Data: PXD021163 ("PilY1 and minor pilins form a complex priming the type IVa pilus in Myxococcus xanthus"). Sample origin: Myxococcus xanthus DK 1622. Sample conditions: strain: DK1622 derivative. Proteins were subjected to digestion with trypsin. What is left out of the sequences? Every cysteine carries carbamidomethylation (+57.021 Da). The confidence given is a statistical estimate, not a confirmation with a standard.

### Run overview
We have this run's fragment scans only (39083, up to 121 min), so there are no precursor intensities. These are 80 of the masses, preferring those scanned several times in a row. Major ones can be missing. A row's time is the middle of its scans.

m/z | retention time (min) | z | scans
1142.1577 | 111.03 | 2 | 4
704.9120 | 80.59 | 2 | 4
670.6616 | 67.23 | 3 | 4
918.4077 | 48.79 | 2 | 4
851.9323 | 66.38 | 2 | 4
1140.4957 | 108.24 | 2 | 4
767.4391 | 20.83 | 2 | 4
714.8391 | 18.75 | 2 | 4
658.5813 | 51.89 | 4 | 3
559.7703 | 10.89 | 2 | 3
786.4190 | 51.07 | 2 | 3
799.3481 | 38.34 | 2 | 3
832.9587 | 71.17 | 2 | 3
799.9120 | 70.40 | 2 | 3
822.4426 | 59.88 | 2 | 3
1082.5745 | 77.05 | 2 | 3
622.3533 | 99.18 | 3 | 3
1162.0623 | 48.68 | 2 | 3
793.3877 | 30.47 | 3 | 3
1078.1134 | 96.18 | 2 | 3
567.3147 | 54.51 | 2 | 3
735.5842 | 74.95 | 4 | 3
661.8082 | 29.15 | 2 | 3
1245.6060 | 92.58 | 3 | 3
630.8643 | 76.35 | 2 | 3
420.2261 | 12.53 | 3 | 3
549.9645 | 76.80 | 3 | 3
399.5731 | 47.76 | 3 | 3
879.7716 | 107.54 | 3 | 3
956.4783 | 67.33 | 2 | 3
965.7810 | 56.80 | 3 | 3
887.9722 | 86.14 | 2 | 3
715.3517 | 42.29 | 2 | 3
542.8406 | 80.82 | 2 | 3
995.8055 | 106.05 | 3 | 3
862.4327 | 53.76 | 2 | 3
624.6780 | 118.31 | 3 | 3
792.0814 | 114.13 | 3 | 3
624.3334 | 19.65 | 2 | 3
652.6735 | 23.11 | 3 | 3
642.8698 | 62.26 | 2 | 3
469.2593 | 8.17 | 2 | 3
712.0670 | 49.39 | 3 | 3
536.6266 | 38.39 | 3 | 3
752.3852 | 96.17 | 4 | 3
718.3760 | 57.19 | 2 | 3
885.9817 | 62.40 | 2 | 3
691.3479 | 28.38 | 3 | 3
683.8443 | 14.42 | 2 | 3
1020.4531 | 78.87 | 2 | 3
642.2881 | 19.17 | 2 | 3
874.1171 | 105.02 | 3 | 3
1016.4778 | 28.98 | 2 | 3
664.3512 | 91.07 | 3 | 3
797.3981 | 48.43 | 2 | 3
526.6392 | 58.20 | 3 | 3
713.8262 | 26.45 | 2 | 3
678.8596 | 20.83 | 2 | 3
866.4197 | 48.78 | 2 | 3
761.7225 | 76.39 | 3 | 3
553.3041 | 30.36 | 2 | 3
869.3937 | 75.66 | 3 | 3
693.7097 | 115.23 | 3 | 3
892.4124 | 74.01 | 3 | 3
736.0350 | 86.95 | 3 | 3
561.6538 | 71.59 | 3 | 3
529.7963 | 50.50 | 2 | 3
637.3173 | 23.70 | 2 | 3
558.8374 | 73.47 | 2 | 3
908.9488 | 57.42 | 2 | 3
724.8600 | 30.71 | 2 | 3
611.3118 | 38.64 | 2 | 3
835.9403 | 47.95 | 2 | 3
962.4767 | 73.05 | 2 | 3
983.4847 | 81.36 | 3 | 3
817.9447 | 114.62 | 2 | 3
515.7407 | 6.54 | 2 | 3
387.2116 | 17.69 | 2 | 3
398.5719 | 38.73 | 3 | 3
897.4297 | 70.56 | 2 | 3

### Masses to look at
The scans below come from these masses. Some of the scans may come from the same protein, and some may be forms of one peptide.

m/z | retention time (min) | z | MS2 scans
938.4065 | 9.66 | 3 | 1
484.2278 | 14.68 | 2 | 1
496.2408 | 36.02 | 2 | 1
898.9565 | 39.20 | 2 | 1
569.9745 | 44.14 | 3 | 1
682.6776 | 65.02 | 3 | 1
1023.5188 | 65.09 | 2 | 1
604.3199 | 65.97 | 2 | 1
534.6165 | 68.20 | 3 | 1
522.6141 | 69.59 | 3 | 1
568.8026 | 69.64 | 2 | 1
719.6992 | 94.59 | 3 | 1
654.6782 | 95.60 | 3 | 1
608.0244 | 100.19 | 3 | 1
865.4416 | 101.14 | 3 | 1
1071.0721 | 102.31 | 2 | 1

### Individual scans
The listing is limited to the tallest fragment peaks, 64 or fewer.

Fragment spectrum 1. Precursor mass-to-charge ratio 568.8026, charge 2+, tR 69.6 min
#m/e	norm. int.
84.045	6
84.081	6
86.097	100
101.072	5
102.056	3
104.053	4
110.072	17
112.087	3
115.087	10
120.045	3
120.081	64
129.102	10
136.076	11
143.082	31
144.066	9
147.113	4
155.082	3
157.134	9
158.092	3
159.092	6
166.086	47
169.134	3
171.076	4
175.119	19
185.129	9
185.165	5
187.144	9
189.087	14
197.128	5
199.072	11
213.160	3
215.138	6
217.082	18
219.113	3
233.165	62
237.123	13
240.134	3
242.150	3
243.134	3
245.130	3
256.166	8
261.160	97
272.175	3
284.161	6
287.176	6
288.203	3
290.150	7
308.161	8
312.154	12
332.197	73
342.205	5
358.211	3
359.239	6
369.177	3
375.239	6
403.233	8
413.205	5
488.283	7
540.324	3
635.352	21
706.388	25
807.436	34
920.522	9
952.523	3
Top candidate: DTLTAFEALR
How sure: 50%
Not ruled out: DTITAFEALR (50%)
Mass alone cannot separate the I and L versions.
Source protein: DNA polymerase III subunit delta' (holB, Q1D8K6)
Ions assigned (top candidate): [(84.045, "imm(E-H2O)"), (86.097, "imm(L/I)"), (102.056, "imm(E)"), (112.087, "imm(R-NH3)"), (120.081, "imm(F)"), (158.092, "y1-NH3+"), (175.119, "y1+"), (189.087, "a2+"), (199.072, "b2-H2O+"), (217.082, "b2+"), (288.203, "y2+"), (312.154, "b3-H2O+"), (359.239, "y3+"), (413.205, "b4-H2O+"), (488.283, "y4+"), (635.352, "y5+"), (706.388, "y6+"), (807.436, "y7+"), (920.522, "y8+")]

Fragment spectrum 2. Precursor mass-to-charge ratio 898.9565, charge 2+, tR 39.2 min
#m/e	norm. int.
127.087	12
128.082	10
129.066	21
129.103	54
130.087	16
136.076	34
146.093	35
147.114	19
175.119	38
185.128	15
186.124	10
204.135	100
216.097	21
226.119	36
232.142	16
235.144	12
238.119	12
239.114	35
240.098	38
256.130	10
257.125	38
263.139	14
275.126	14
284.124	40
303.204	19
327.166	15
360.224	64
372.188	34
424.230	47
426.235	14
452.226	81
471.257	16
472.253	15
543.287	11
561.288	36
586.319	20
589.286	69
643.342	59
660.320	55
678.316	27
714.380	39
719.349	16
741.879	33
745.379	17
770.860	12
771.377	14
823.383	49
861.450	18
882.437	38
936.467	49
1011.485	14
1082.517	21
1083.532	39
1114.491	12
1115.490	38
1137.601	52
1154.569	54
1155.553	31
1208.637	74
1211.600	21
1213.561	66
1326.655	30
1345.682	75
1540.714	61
Top candidate: SGAVHHAYLFAGPEGVGK
How sure: 99%
Source protein: DNA polymerase III subunit delta' (holB, Q1D8K6)
Ions assigned: [(129.066, "GA internal"), (129.103, "y1-H2O+"), (130.087, "y1-NH3+"), (136.076, "imm(Y)"), (147.114, "y1+"), (186.124, "y2-H2O+"), (204.135, "y2+"), (216.097, "b3+"), (226.119, "AGP internal"), (275.126, "HH internal"), (284.124, "GPE internal"), (303.204, "y3+"), (360.224, "y4+"), (424.230, "a5+"), (452.226, "b5+"), (471.257, "y5-H2O+"), (561.288, "a6+"), (586.319, "y6+"), (589.286, "b6+"), (643.342, "y7+"), (660.320, "b7+"), (714.380, "y8+"), (719.349, "b14++"), (741.879, "y14++"), (823.383, "b8+"), (861.450, "y9+"), (936.467, "b9+"), (1083.532, "b10+"), (1137.601, "y11+"), (1154.569, "b11+"), (1208.637, "y12+"), (1211.600, "b12+"), (1345.682, "y13+")]

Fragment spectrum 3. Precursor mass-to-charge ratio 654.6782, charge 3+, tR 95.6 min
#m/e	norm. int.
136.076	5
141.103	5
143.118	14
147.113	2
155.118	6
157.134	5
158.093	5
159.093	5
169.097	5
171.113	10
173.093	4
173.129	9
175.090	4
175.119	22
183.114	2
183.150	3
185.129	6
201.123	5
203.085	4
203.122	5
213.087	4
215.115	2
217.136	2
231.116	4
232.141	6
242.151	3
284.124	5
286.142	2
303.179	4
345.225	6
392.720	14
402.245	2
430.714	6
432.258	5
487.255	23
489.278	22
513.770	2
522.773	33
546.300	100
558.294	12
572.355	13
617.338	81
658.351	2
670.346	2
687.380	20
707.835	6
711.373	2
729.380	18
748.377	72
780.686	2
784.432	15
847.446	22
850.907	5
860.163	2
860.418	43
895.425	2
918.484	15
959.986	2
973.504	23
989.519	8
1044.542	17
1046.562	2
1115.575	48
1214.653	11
Top candidate: KLDAETAMLAAVMAGGSLGR
How sure: 99%
Source protein: DNA polymerase III subunit delta' (holB, Q1D8K6)
Ions assigned: [(143.118, "AV-CO internal"), (157.134, "LA-CO internal"), (158.093, "y1-NH3+"), (171.113, "AV internal"), (173.093, "TA internal"), (173.129, "SL-CO internal"), (175.090, "AM-CO internal"), (175.119, "y1+"), (183.114, "SL-H2O internal"), (185.129, "LA internal"), (201.123, "SL internal"), (203.085, "AM internal"), (203.122, "VM-CO internal"), (215.115, "y2-NH3+"), (231.116, "VM internal"), (232.141, "y2+"), (242.151, "AAV internal"), (345.225, "y3+"), (430.714, "b8++"), (432.258, "y4+"), (487.255, "b9++"), (489.278, "y5+"), (513.770, "b10-H2O++"), (522.773, "b10++"), (546.300, "y6+"), (558.294, "b11++"), (617.338, "y7+"), (711.373, "b7-H2O+"), (729.380, "b7+"), (748.377, "y8+"), (847.446, "y9+"), (860.418, "b8+"), (918.484, "y10+"), (973.504, "b9+"), (989.519, "y11+"), (1044.542, "b10+"), (1115.575, "b11+"), (1214.653, "b12+")]

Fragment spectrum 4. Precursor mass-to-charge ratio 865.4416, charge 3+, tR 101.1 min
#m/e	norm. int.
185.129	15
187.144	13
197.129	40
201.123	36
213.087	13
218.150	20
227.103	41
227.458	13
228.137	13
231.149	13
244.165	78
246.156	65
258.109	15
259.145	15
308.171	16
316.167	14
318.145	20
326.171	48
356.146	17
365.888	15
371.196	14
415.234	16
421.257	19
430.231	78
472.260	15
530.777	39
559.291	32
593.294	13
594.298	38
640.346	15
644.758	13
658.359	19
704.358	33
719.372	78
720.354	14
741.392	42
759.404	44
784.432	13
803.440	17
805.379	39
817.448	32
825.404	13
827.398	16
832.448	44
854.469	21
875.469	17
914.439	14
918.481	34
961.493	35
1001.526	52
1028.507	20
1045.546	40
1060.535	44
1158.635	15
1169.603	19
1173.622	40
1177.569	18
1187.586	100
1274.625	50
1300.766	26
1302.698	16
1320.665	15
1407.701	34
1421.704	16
Top candidate: VHALPDGLQELFSPEEISSAIDAR
How sure: 90%
Source protein: Uncharacterized protein (MXAN_7349, Q1CVW6)
Ions assigned: [(246.156, "y2+"), (308.171, "b3+"), (326.171, "LPD internal"), (356.146, "PEE internal"), (421.257, "b4+"), (530.777, "b10++"), (594.298, "y11++"), (704.358, "b13++"), (719.372, "y7+"), (803.440, "b8+"), (832.448, "y8+"), (961.493, "y9+"), (1060.535, "b10+"), (1169.603, "y11-H2O+"), (1173.622, "b11+"), (1187.586, "y11+"), (1274.625, "y12+"), (1302.698, "b12-H2O+"), (1407.701, "b13+"), (1421.704, "y13+")]

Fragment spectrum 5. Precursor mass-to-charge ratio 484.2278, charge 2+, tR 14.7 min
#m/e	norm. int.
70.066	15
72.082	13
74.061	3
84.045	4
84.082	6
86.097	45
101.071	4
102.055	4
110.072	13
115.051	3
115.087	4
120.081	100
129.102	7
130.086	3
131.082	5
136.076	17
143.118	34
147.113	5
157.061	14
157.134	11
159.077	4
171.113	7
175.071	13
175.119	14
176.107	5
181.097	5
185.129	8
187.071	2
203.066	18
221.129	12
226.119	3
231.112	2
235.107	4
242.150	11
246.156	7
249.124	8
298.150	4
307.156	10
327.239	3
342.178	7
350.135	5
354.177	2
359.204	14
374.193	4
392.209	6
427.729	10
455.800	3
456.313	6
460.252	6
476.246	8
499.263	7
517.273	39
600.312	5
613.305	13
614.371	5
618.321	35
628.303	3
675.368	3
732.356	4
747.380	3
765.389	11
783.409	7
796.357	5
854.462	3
Top candidate: SDFTGTPSR
How sure: 99%
Source protein: DNA polymerase III subunit delta' (holB, Q1D8K6)
Ions assigned: [(70.066, "imm(P)"), (74.061, "imm(T)"), (120.081, "imm(F)"), (131.082, "TG-CO internal"), (159.077, "TG internal"), (175.071, "a2+"), (175.119, "y1+"), (203.066, "b2+"), (221.129, "FT-CO internal"), (231.112, "FT-H2O internal"), (249.124, "FT internal"), (342.178, "y3-NH3+"), (350.135, "b3+"), (359.204, "y3+"), (374.193, "y7-H2O++"), (460.252, "y4+"), (499.263, "y5-H2O+"), (517.273, "y5+"), (600.312, "y6-H2O+"), (618.321, "y6+"), (747.380, "y7-H2O+"), (765.389, "y7+")]
Probable second peptide in the scan: LAGLHTEAR/2 at m/z 484.27, with b2+ 185.129, b3+ 242.150, y2+ 246.156, y4+ 476.246, y5+ 613.305, y7+ 783.409

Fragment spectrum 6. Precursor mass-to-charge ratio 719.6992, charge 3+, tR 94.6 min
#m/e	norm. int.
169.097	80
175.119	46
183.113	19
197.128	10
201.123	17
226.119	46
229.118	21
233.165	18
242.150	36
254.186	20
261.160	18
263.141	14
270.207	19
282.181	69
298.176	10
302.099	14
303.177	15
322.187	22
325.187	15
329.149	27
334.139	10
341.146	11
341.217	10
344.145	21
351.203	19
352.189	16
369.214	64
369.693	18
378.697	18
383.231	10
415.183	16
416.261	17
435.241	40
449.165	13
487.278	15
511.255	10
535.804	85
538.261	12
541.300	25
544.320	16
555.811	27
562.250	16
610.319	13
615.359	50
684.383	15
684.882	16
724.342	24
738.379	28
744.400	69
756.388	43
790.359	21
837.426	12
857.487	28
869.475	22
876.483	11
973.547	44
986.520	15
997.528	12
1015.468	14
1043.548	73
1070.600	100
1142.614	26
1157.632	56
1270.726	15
Top candidate: LDDAFLDPQVGEIEAQLQR
How sure: 99%
Source protein: Uncharacterized protein (MXAN_3723, Q1D615)
Ions assigned: [(175.119, "y1+"), (201.123, "a2+"), (229.118, "b2+"), (302.099, "DDA internal"), (303.177, "y2+"), (325.187, "PQV internal"), (334.139, "DAF internal"), (341.146, "DPQ internal"), (344.145, "b3+"), (415.183, "b4+"), (416.261, "y3+"), (449.165, "DDAF internal"), (544.320, "y4+"), (562.250, "b5+"), (615.359, "y5+"), (744.400, "y6+"), (790.359, "b7+"), (857.487, "y7+"), (986.520, "y8+"), (1015.468, "b9+"), (1043.548, "y9+"), (1142.614, "y10+")]

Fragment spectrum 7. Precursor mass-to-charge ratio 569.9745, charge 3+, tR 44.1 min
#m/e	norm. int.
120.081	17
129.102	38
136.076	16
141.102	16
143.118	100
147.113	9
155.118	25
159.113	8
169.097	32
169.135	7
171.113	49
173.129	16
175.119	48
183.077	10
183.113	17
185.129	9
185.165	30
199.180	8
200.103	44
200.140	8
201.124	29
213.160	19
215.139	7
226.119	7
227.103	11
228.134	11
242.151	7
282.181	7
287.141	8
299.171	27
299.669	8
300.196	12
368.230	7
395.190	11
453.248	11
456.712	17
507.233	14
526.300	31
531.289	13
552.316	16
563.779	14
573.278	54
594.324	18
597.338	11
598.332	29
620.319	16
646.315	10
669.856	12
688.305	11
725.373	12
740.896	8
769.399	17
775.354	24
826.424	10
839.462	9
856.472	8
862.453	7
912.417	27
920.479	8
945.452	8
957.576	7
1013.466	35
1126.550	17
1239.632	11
Top candidate: AVAQVLLTHEDVQER
How sure: 99%
Source protein: Glutamate 5-kinase (proB, Q1DCK9)
Ions assigned: [(143.118, "a2+"), (171.113, "b2+"), (175.119, "y1+"), (242.151, "b3+"), (299.171, "VAQ internal"), (456.712, "y7++"), (507.233, "y8++"), (531.289, "y4+"), (563.779, "y9++"), (620.319, "y10++"), (646.315, "y5+"), (669.856, "y11++"), (725.373, "y12-NH3++"), (769.399, "y13++"), (775.354, "y6+"), (912.417, "y7+"), (1013.466, "y8+"), (1126.550, "y9+"), (1239.632, "y10+")]
Probable second peptide in the scan: KAPAPEPAASVDPWDR/3 at m/z 569.62, with b2+ 200.140, b4+ 368.230, y4+ 573.278, b6+ 594.324, y5+ 688.305, b10+ 920.479

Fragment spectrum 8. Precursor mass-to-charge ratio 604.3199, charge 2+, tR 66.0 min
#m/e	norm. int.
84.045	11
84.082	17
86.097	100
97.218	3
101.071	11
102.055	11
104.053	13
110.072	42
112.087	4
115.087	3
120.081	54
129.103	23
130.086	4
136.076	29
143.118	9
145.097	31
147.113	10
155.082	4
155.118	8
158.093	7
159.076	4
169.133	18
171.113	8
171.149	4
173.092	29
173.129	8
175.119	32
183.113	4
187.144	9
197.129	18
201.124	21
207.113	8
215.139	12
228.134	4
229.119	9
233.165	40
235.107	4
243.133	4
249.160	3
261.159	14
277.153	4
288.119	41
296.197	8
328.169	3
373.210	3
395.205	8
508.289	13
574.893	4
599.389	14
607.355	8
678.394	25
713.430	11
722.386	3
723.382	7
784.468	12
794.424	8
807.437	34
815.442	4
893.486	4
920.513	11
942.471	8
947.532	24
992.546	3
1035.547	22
Top candidate: TADIEAVLGYR
How sure: 99%
Source protein: Glutamate 5-kinase (proB, Q1DCK9)
Ions assigned: [(84.045, "imm(E-H2O)"), (86.097, "imm(L/I)"), (102.055, "imm(E)"), (112.087, "imm(R-NH3)"), (136.076, "imm(Y)"), (143.118, "AV-CO internal"), (145.097, "a2+"), (155.082, "b2-H2O+"), (158.093, "y1-NH3+"), (171.113, "AV internal"), (173.092, "b2+"), (175.119, "y1+"), (201.124, "DI-CO internal"), (215.139, "IE-CO internal"), (229.119, "DI internal"), (243.133, "IE internal"), (288.119, "b3+"), (395.205, "y3+"), (508.289, "y4+"), (607.355, "y5+"), (678.394, "y6+"), (807.437, "y7+"), (920.513, "y8+"), (1035.547, "y9+")]
Probable second peptide in the scan: FIYANPTLLR/2 at m/z 604.35, with b2+ 261.159, y5+ 599.389, y6+ 713.430, y7+ 784.468, y8+ 947.532

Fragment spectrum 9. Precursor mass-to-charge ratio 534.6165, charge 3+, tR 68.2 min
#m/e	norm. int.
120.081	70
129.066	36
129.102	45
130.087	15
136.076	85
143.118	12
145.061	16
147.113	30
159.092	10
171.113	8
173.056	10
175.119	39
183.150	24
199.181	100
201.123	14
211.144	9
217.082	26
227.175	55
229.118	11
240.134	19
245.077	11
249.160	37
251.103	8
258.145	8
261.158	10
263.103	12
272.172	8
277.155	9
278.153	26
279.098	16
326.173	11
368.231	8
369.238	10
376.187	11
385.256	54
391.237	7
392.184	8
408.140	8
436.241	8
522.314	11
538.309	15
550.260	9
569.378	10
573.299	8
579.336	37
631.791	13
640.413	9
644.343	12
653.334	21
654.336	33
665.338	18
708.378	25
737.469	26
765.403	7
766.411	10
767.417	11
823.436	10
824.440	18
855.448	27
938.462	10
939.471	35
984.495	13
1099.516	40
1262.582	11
Top candidate: ILLYDEFEGHPLR
How sure: 99%
Source protein: NADH-quinone oxidoreductase subunit C (nuoC, Q1D8S6)
Ions assigned: [(120.081, "imm(F)"), (136.076, "imm(Y)"), (175.119, "y1+"), (183.150, "PL-CO internal"), (199.181, "a2+"), (211.144, "PL internal"), (217.082, "DE-CO internal"), (227.175, "b2+"), (245.077, "DE internal"), (249.160, "LY-CO internal"), (251.103, "YD-CO internal"), (277.155, "LY internal"), (279.098, "YD internal"), (368.231, "y3-NH3+"), (385.256, "y3+"), (392.184, "LYD internal"), (408.140, "YDE internal"), (522.314, "y4+"), (550.260, "y9++"), (579.336, "y5+"), (631.791, "y10++"), (708.378, "y6+"), (855.448, "y7+"), (984.495, "y8+"), (1099.516, "y9+"), (1262.582, "y10+")]

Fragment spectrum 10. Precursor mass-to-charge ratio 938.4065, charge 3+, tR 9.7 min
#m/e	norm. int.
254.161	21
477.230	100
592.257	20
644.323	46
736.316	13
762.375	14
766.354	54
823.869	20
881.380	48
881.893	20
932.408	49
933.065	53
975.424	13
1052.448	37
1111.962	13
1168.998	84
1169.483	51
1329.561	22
Top candidate: no confident match

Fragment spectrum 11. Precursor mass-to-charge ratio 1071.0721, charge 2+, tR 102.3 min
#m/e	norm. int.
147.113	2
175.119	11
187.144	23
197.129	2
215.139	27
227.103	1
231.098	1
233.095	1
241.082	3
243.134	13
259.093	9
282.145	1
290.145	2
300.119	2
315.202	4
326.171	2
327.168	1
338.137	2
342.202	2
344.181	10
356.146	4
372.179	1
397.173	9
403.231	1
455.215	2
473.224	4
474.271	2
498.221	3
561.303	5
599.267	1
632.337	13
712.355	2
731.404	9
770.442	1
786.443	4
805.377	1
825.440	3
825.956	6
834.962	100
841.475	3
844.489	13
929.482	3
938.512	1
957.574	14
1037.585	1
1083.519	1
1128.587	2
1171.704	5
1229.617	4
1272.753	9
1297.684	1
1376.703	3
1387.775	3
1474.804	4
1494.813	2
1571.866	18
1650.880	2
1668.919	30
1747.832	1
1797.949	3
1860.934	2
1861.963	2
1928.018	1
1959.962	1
Top candidate: TLEEPPSDTTIILVASAIDR
How sure: 50%
Not ruled out: TLEEPPSDTTLILVASAIDR (50%)
Mass alone cannot separate the I and L versions.
Source protein: DNA polymerase III subunit delta' (holB, Q1D8K6)
Ions assigned (top candidate): [(175.119, "y1+"), (187.144, "a2+"), (197.129, "b2-H2O+"), (215.139, "b2+"), (227.103, "EP internal"), (231.098, "EE-CO internal"), (241.082, "EE-H2O internal"), (259.093, "EE internal"), (282.145, "PPS internal"), (290.145, "y2+"), (300.119, "PSD internal"), (326.171, "b3-H2O+"), (338.137, "EEP-H2O internal"), (344.181, "b3+"), (356.146, "EEP internal"), (372.179, "LEE internal"), (397.173, "PPSD internal"), (403.231, "y3+"), (455.215, "b4-H2O+"), (473.224, "b4+"), (474.271, "y4+"), (498.221, "PPSDT internal"), (561.303, "y5+"), (599.267, "PPSDTT internal"), (632.337, "y6+"), (731.404, "y7+"), (786.443, "y15++"), (825.956, "y16-H2O++"), (834.962, "y16++"), (844.489, "y8+"), (957.574, "y9+"), (1171.704, "y11+"), (1272.753, "y12+"), (1387.775, "y13+"), (1474.804, "y14+"), (1571.866, "y15+"), (1668.919, "y16+"), (1797.949, "y17+")]
Probable second peptide in the scan: LEVSTSESFSSVVLDQQFTAQAQFDHALK/3 at m/z 1071.53, with y1+ 147.113, b2+ 243.134, b3+ 342.202, y8+ 929.482, y10+ 1128.587, y12+ 1376.703, y15+ 1747.832, y16+ 1860.934

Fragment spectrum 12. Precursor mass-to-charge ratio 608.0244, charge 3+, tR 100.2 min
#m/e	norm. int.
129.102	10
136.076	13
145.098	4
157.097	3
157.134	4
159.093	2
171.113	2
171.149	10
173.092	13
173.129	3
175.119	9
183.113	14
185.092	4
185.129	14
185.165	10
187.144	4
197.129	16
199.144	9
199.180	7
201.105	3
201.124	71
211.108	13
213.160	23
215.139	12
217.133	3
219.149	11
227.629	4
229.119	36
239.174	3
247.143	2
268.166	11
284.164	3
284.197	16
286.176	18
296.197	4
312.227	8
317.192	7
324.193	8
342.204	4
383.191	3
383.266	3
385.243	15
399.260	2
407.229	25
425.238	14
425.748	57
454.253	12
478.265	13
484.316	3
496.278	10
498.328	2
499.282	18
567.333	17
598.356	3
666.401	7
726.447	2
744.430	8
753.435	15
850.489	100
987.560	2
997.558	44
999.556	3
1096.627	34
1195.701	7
Top candidate: EVLTALVVFPSVLHAAR
How sure: 99%
Source protein: Glycolate oxidase, GlcD subunit (MXAN_2956, Q1D857)
Ions assigned: [(145.098, "TA-CO internal"), (157.097, "PS-CO internal"), (157.134, "AL-CO internal"), (171.149, "VV-CO internal"), (173.092, "TA internal"), (175.119, "y1+"), (185.092, "PS internal"), (185.129, "AL internal"), (185.165, "VL-CO internal"), (187.144, "LT-CO internal"), (197.129, "LT-H2O internal"), (199.144, "VV internal"), (201.124, "a2+"), (211.108, "b2-H2O+"), (213.160, "VL internal"), (215.139, "LT internal"), (219.149, "VF-CO internal"), (227.629, "y4++"), (229.119, "b2+"), (247.143, "VF internal"), (268.166, "LTA-H2O internal"), (284.197, "ALV internal"), (286.176, "LTA internal"), (312.227, "LVV internal"), (317.192, "y3+"), (324.193, "b3-H2O+"), (342.204, "b3+"), (383.266, "ALVV internal"), (385.243, "VLTA internal"), (399.260, "LTAL internal"), (425.238, "b4-H2O+"), (425.748, "y8++"), (454.253, "y4+"), (496.278, "b5-H2O+"), (499.282, "y9++"), (567.333, "y5+"), (598.356, "y11++"), (666.401, "y6+"), (726.447, "b7+"), (744.430, "b14-H2O++"), (753.435, "y7+"), (850.489, "y8+"), (997.558, "y9+"), (1096.627, "y10+"), (1195.701, "y11+")]

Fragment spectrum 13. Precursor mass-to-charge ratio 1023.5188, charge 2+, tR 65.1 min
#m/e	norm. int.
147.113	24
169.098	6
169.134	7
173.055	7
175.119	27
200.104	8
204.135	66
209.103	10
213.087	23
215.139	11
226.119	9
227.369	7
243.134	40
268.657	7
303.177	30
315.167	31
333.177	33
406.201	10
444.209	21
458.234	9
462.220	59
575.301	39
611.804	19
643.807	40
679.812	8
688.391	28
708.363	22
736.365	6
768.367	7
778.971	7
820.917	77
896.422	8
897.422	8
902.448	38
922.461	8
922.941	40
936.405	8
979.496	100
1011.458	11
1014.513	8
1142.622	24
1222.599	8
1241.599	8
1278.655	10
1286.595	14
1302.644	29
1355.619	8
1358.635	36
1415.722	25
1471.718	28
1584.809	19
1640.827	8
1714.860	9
Top candidate: LEYPQHQDSFLLIEEGK
How sure: 90%
Source protein: Uncharacterized protein (MXAN_3723, Q1D615)
Ions assigned: [(147.113, "y1+"), (204.135, "y2+"), (215.139, "a2+"), (226.119, "PQ internal"), (243.134, "b2+"), (315.167, "y3-H2O+"), (333.177, "y3+"), (406.201, "b3+"), (444.209, "y4-H2O+"), (462.220, "y4+"), (575.301, "y5+"), (688.391, "y6+"), (708.363, "y12++"), (736.365, "b12++"), (768.367, "b6+"), (820.917, "y14++"), (896.422, "b7+"), (897.422, "b7+ isotope"), (902.448, "y15++"), (1011.458, "b8+"), (1014.513, "prec-H2O++"), (1278.655, "y11+"), (1358.635, "b11+"), (1415.722, "y12+"), (1471.718, "b12+"), (1584.809, "b13+"), (1640.827, "y14+")]

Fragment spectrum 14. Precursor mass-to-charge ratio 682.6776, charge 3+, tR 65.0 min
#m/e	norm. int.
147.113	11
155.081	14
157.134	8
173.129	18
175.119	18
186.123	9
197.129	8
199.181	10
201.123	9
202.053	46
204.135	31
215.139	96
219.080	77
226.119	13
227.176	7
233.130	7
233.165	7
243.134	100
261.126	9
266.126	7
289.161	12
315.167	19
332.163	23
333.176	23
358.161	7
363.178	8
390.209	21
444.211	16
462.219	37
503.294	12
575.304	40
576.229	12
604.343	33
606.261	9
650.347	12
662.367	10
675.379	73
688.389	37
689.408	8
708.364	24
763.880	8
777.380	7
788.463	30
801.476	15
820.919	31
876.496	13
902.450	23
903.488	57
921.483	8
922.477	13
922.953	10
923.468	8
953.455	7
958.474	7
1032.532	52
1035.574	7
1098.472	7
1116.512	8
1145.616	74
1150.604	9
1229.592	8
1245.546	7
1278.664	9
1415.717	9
Same neutral mass as scan 13, in a different charge state and at about the same time. Recurring here: scan 13's y4+, y5+, y6+, y11+, y12+, y12++, y14++ and y15++.
Top candidate: LEYPQHQDSFLLIEEGK
How sure: 99%
Source protein: Uncharacterized protein (MXAN_3723, Q1D615)
Ions assigned: [(147.113, "y1+"), (186.123, "y2-H2O+"), (199.181, "LL-CO internal"), (204.135, "y2+"), (215.139, "a2+"), (226.119, "PQ internal"), (227.176, "LL internal"), (233.130, "YP-CO internal"), (243.134, "b2+"), (261.126, "YP internal"), (266.126, "QH internal"), (315.167, "y3-H2O+"), (333.176, "y3+"), (363.178, "PQH internal"), (444.211, "y4-H2O+"), (462.219, "y4+"), (575.304, "y5+"), (606.261, "PQHQD internal"), (688.389, "y6+"), (708.364, "y12++"), (763.880, "y13-NH3++"), (801.476, "y7+"), (820.919, "y14++"), (902.450, "y15++"), (1035.574, "y9+"), (1150.604, "y10+"), (1245.546, "b10+"), (1278.664, "y11+"), (1415.717, "y12+")]

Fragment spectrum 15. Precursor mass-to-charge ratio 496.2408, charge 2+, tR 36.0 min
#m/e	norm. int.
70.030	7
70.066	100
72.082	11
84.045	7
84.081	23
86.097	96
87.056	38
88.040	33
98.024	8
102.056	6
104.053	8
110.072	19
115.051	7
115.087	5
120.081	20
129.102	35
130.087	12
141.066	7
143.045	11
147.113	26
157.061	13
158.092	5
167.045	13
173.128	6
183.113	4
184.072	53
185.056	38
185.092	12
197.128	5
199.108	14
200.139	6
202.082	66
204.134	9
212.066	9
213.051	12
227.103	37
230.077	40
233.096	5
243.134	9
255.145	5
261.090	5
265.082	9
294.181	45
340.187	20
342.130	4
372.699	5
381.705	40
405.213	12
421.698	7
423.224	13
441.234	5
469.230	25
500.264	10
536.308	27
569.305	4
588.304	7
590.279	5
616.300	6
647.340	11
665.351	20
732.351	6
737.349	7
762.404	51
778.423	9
Top candidate: NDPELEFK
How sure: 99%
Source protein: NADH-quinone oxidoreductase subunit C (nuoC, Q1D8S6)
Ions assigned: [(70.066, "imm(P)"), (84.045, "imm(E-H2O)"), (84.081, "imm(K-NH3)"), (86.097, "imm(L/I)"), (87.056, "a1+"), (88.040, "imm(D)"), (102.056, "imm(E)"), (120.081, "imm(F)"), (129.102, "y1-H2O+"), (130.087, "y1-NH3+"), (147.113, "y1+"), (199.108, "PE-CO internal"), (202.082, "a2+"), (212.066, "b2-H2O+"), (213.051, "b2-NH3+"), (227.103, "PE internal"), (230.077, "b2+"), (243.134, "EL internal"), (294.181, "y2+"), (340.187, "PEL internal"), (342.130, "DPE internal"), (372.699, "y6-H2O++"), (381.705, "y6++"), (405.213, "y3-H2O+"), (423.224, "y3+"), (469.230, "PELE internal"), (536.308, "y4+"), (616.300, "PELEF internal"), (647.340, "y5-H2O+"), (665.351, "y5+"), (762.404, "y6+")]

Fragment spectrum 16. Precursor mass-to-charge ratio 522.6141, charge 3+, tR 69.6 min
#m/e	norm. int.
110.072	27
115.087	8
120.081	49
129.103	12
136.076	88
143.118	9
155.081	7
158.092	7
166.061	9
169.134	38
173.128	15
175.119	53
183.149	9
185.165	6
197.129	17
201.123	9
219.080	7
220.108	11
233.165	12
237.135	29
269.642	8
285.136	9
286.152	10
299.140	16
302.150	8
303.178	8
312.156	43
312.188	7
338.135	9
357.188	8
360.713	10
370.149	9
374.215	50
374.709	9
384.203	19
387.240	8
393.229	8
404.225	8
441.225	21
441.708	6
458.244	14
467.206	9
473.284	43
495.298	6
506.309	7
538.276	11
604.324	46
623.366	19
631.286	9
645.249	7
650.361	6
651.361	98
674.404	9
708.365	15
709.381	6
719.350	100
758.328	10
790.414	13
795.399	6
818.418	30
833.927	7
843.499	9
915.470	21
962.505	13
Top candidate: VHFGPLPVDMVAQR
How sure: 99%
Source protein: DNA polymerase III subunit delta' (holB, Q1D8K6)
Ions assigned: [(110.072, "imm(H)"), (120.081, "imm(F)"), (155.081, "GP internal"), (158.092, "y1-NH3+"), (169.134, "PV-CO internal"), (175.119, "y1+"), (197.129, "PV internal"), (237.135, "b2+"), (269.642, "b5++"), (285.136, "HF internal"), (286.152, "y2-NH3+"), (302.150, "FGP internal"), (303.178, "y2+"), (312.156, "PVD internal"), (357.188, "y3-NH3+"), (374.215, "y3+"), (374.709, "b7++"), (384.203, "b3+"), (441.225, "b4+"), (458.244, "y8++"), (473.284, "y4+"), (538.276, "b5+"), (604.324, "y5+"), (623.366, "a6+"), (651.361, "b6+"), (719.350, "y6+"), (818.418, "y7+"), (915.470, "y8+"), (962.505, "b9+")]

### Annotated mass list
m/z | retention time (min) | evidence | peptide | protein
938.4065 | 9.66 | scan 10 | unlabelled | -
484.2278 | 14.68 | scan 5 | SDFTGTPSR | holB
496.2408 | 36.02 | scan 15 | NDPELEFK | nuoC
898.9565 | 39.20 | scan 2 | SGAVHHAYLFAGPEGVGK | holB
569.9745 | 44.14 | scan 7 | AVAQVLLTHEDVQER | proB
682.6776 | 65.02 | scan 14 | LEYPQHQDSFLLIEEGK | Uncharacterized protein (Q1D615)
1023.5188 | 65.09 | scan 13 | LEYPQHQDSFLLIEEGK | Uncharacterized protein (Q1D615)
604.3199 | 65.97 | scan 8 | TADIEAVLGYR | proB
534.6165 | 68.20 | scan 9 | ILLYDEFEGHPLR | nuoC
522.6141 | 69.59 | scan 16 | VHFGPLPVDMVAQR | holB
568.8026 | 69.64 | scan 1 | DTLTAFEALR (I or L uncertain) | holB
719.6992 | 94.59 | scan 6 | LDDAFLDPQVGEIEAQLQR | Uncharacterized protein (Q1D615)
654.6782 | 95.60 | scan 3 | KLDAETAMLAAVMAGGSLGR | holB
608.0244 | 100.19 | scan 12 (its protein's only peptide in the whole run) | EVLTALVVFPSVLHAAR | Glycolate oxidase, GlcD subunit (Q1D857) (rests on one peptide)
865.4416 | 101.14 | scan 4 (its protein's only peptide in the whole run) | VHALPDGLQELFSPEEISSAIDAR | Uncharacterized protein (Q1CVW6) (rests on one peptide)
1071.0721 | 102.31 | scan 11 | TLEEPPSDTTIILVASAIDR (I or L uncertain) | holB

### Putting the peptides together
- Scans 1, 2, 3, 5, 11 and 16: 6 peptides of DNA polymerase III subunit delta' (holB, Q1D8K6). These scans cover residues 22-39, 95-103, 148-167, 179-192, 198-217 and 231-240 of its 344 residues.
- Scans 6, 13 and 14: 2 peptides of Uncharacterized protein (MXAN_3723, Q1D615). These scans cover residues 57-75 and 197-213 of its 242 residues.
- Scans 7 and 8: 2 peptides of Glutamate 5-kinase (proB, Q1DCK9). These scans cover residues 106-120 and 353-363 of its 377 residues.
- Scans 9 and 15: 2 peptides of NADH-quinone oxidoreductase subunit C (nuoC, Q1D8S6). These scans cover residues 25-32 and 114-126 of its 156 residues.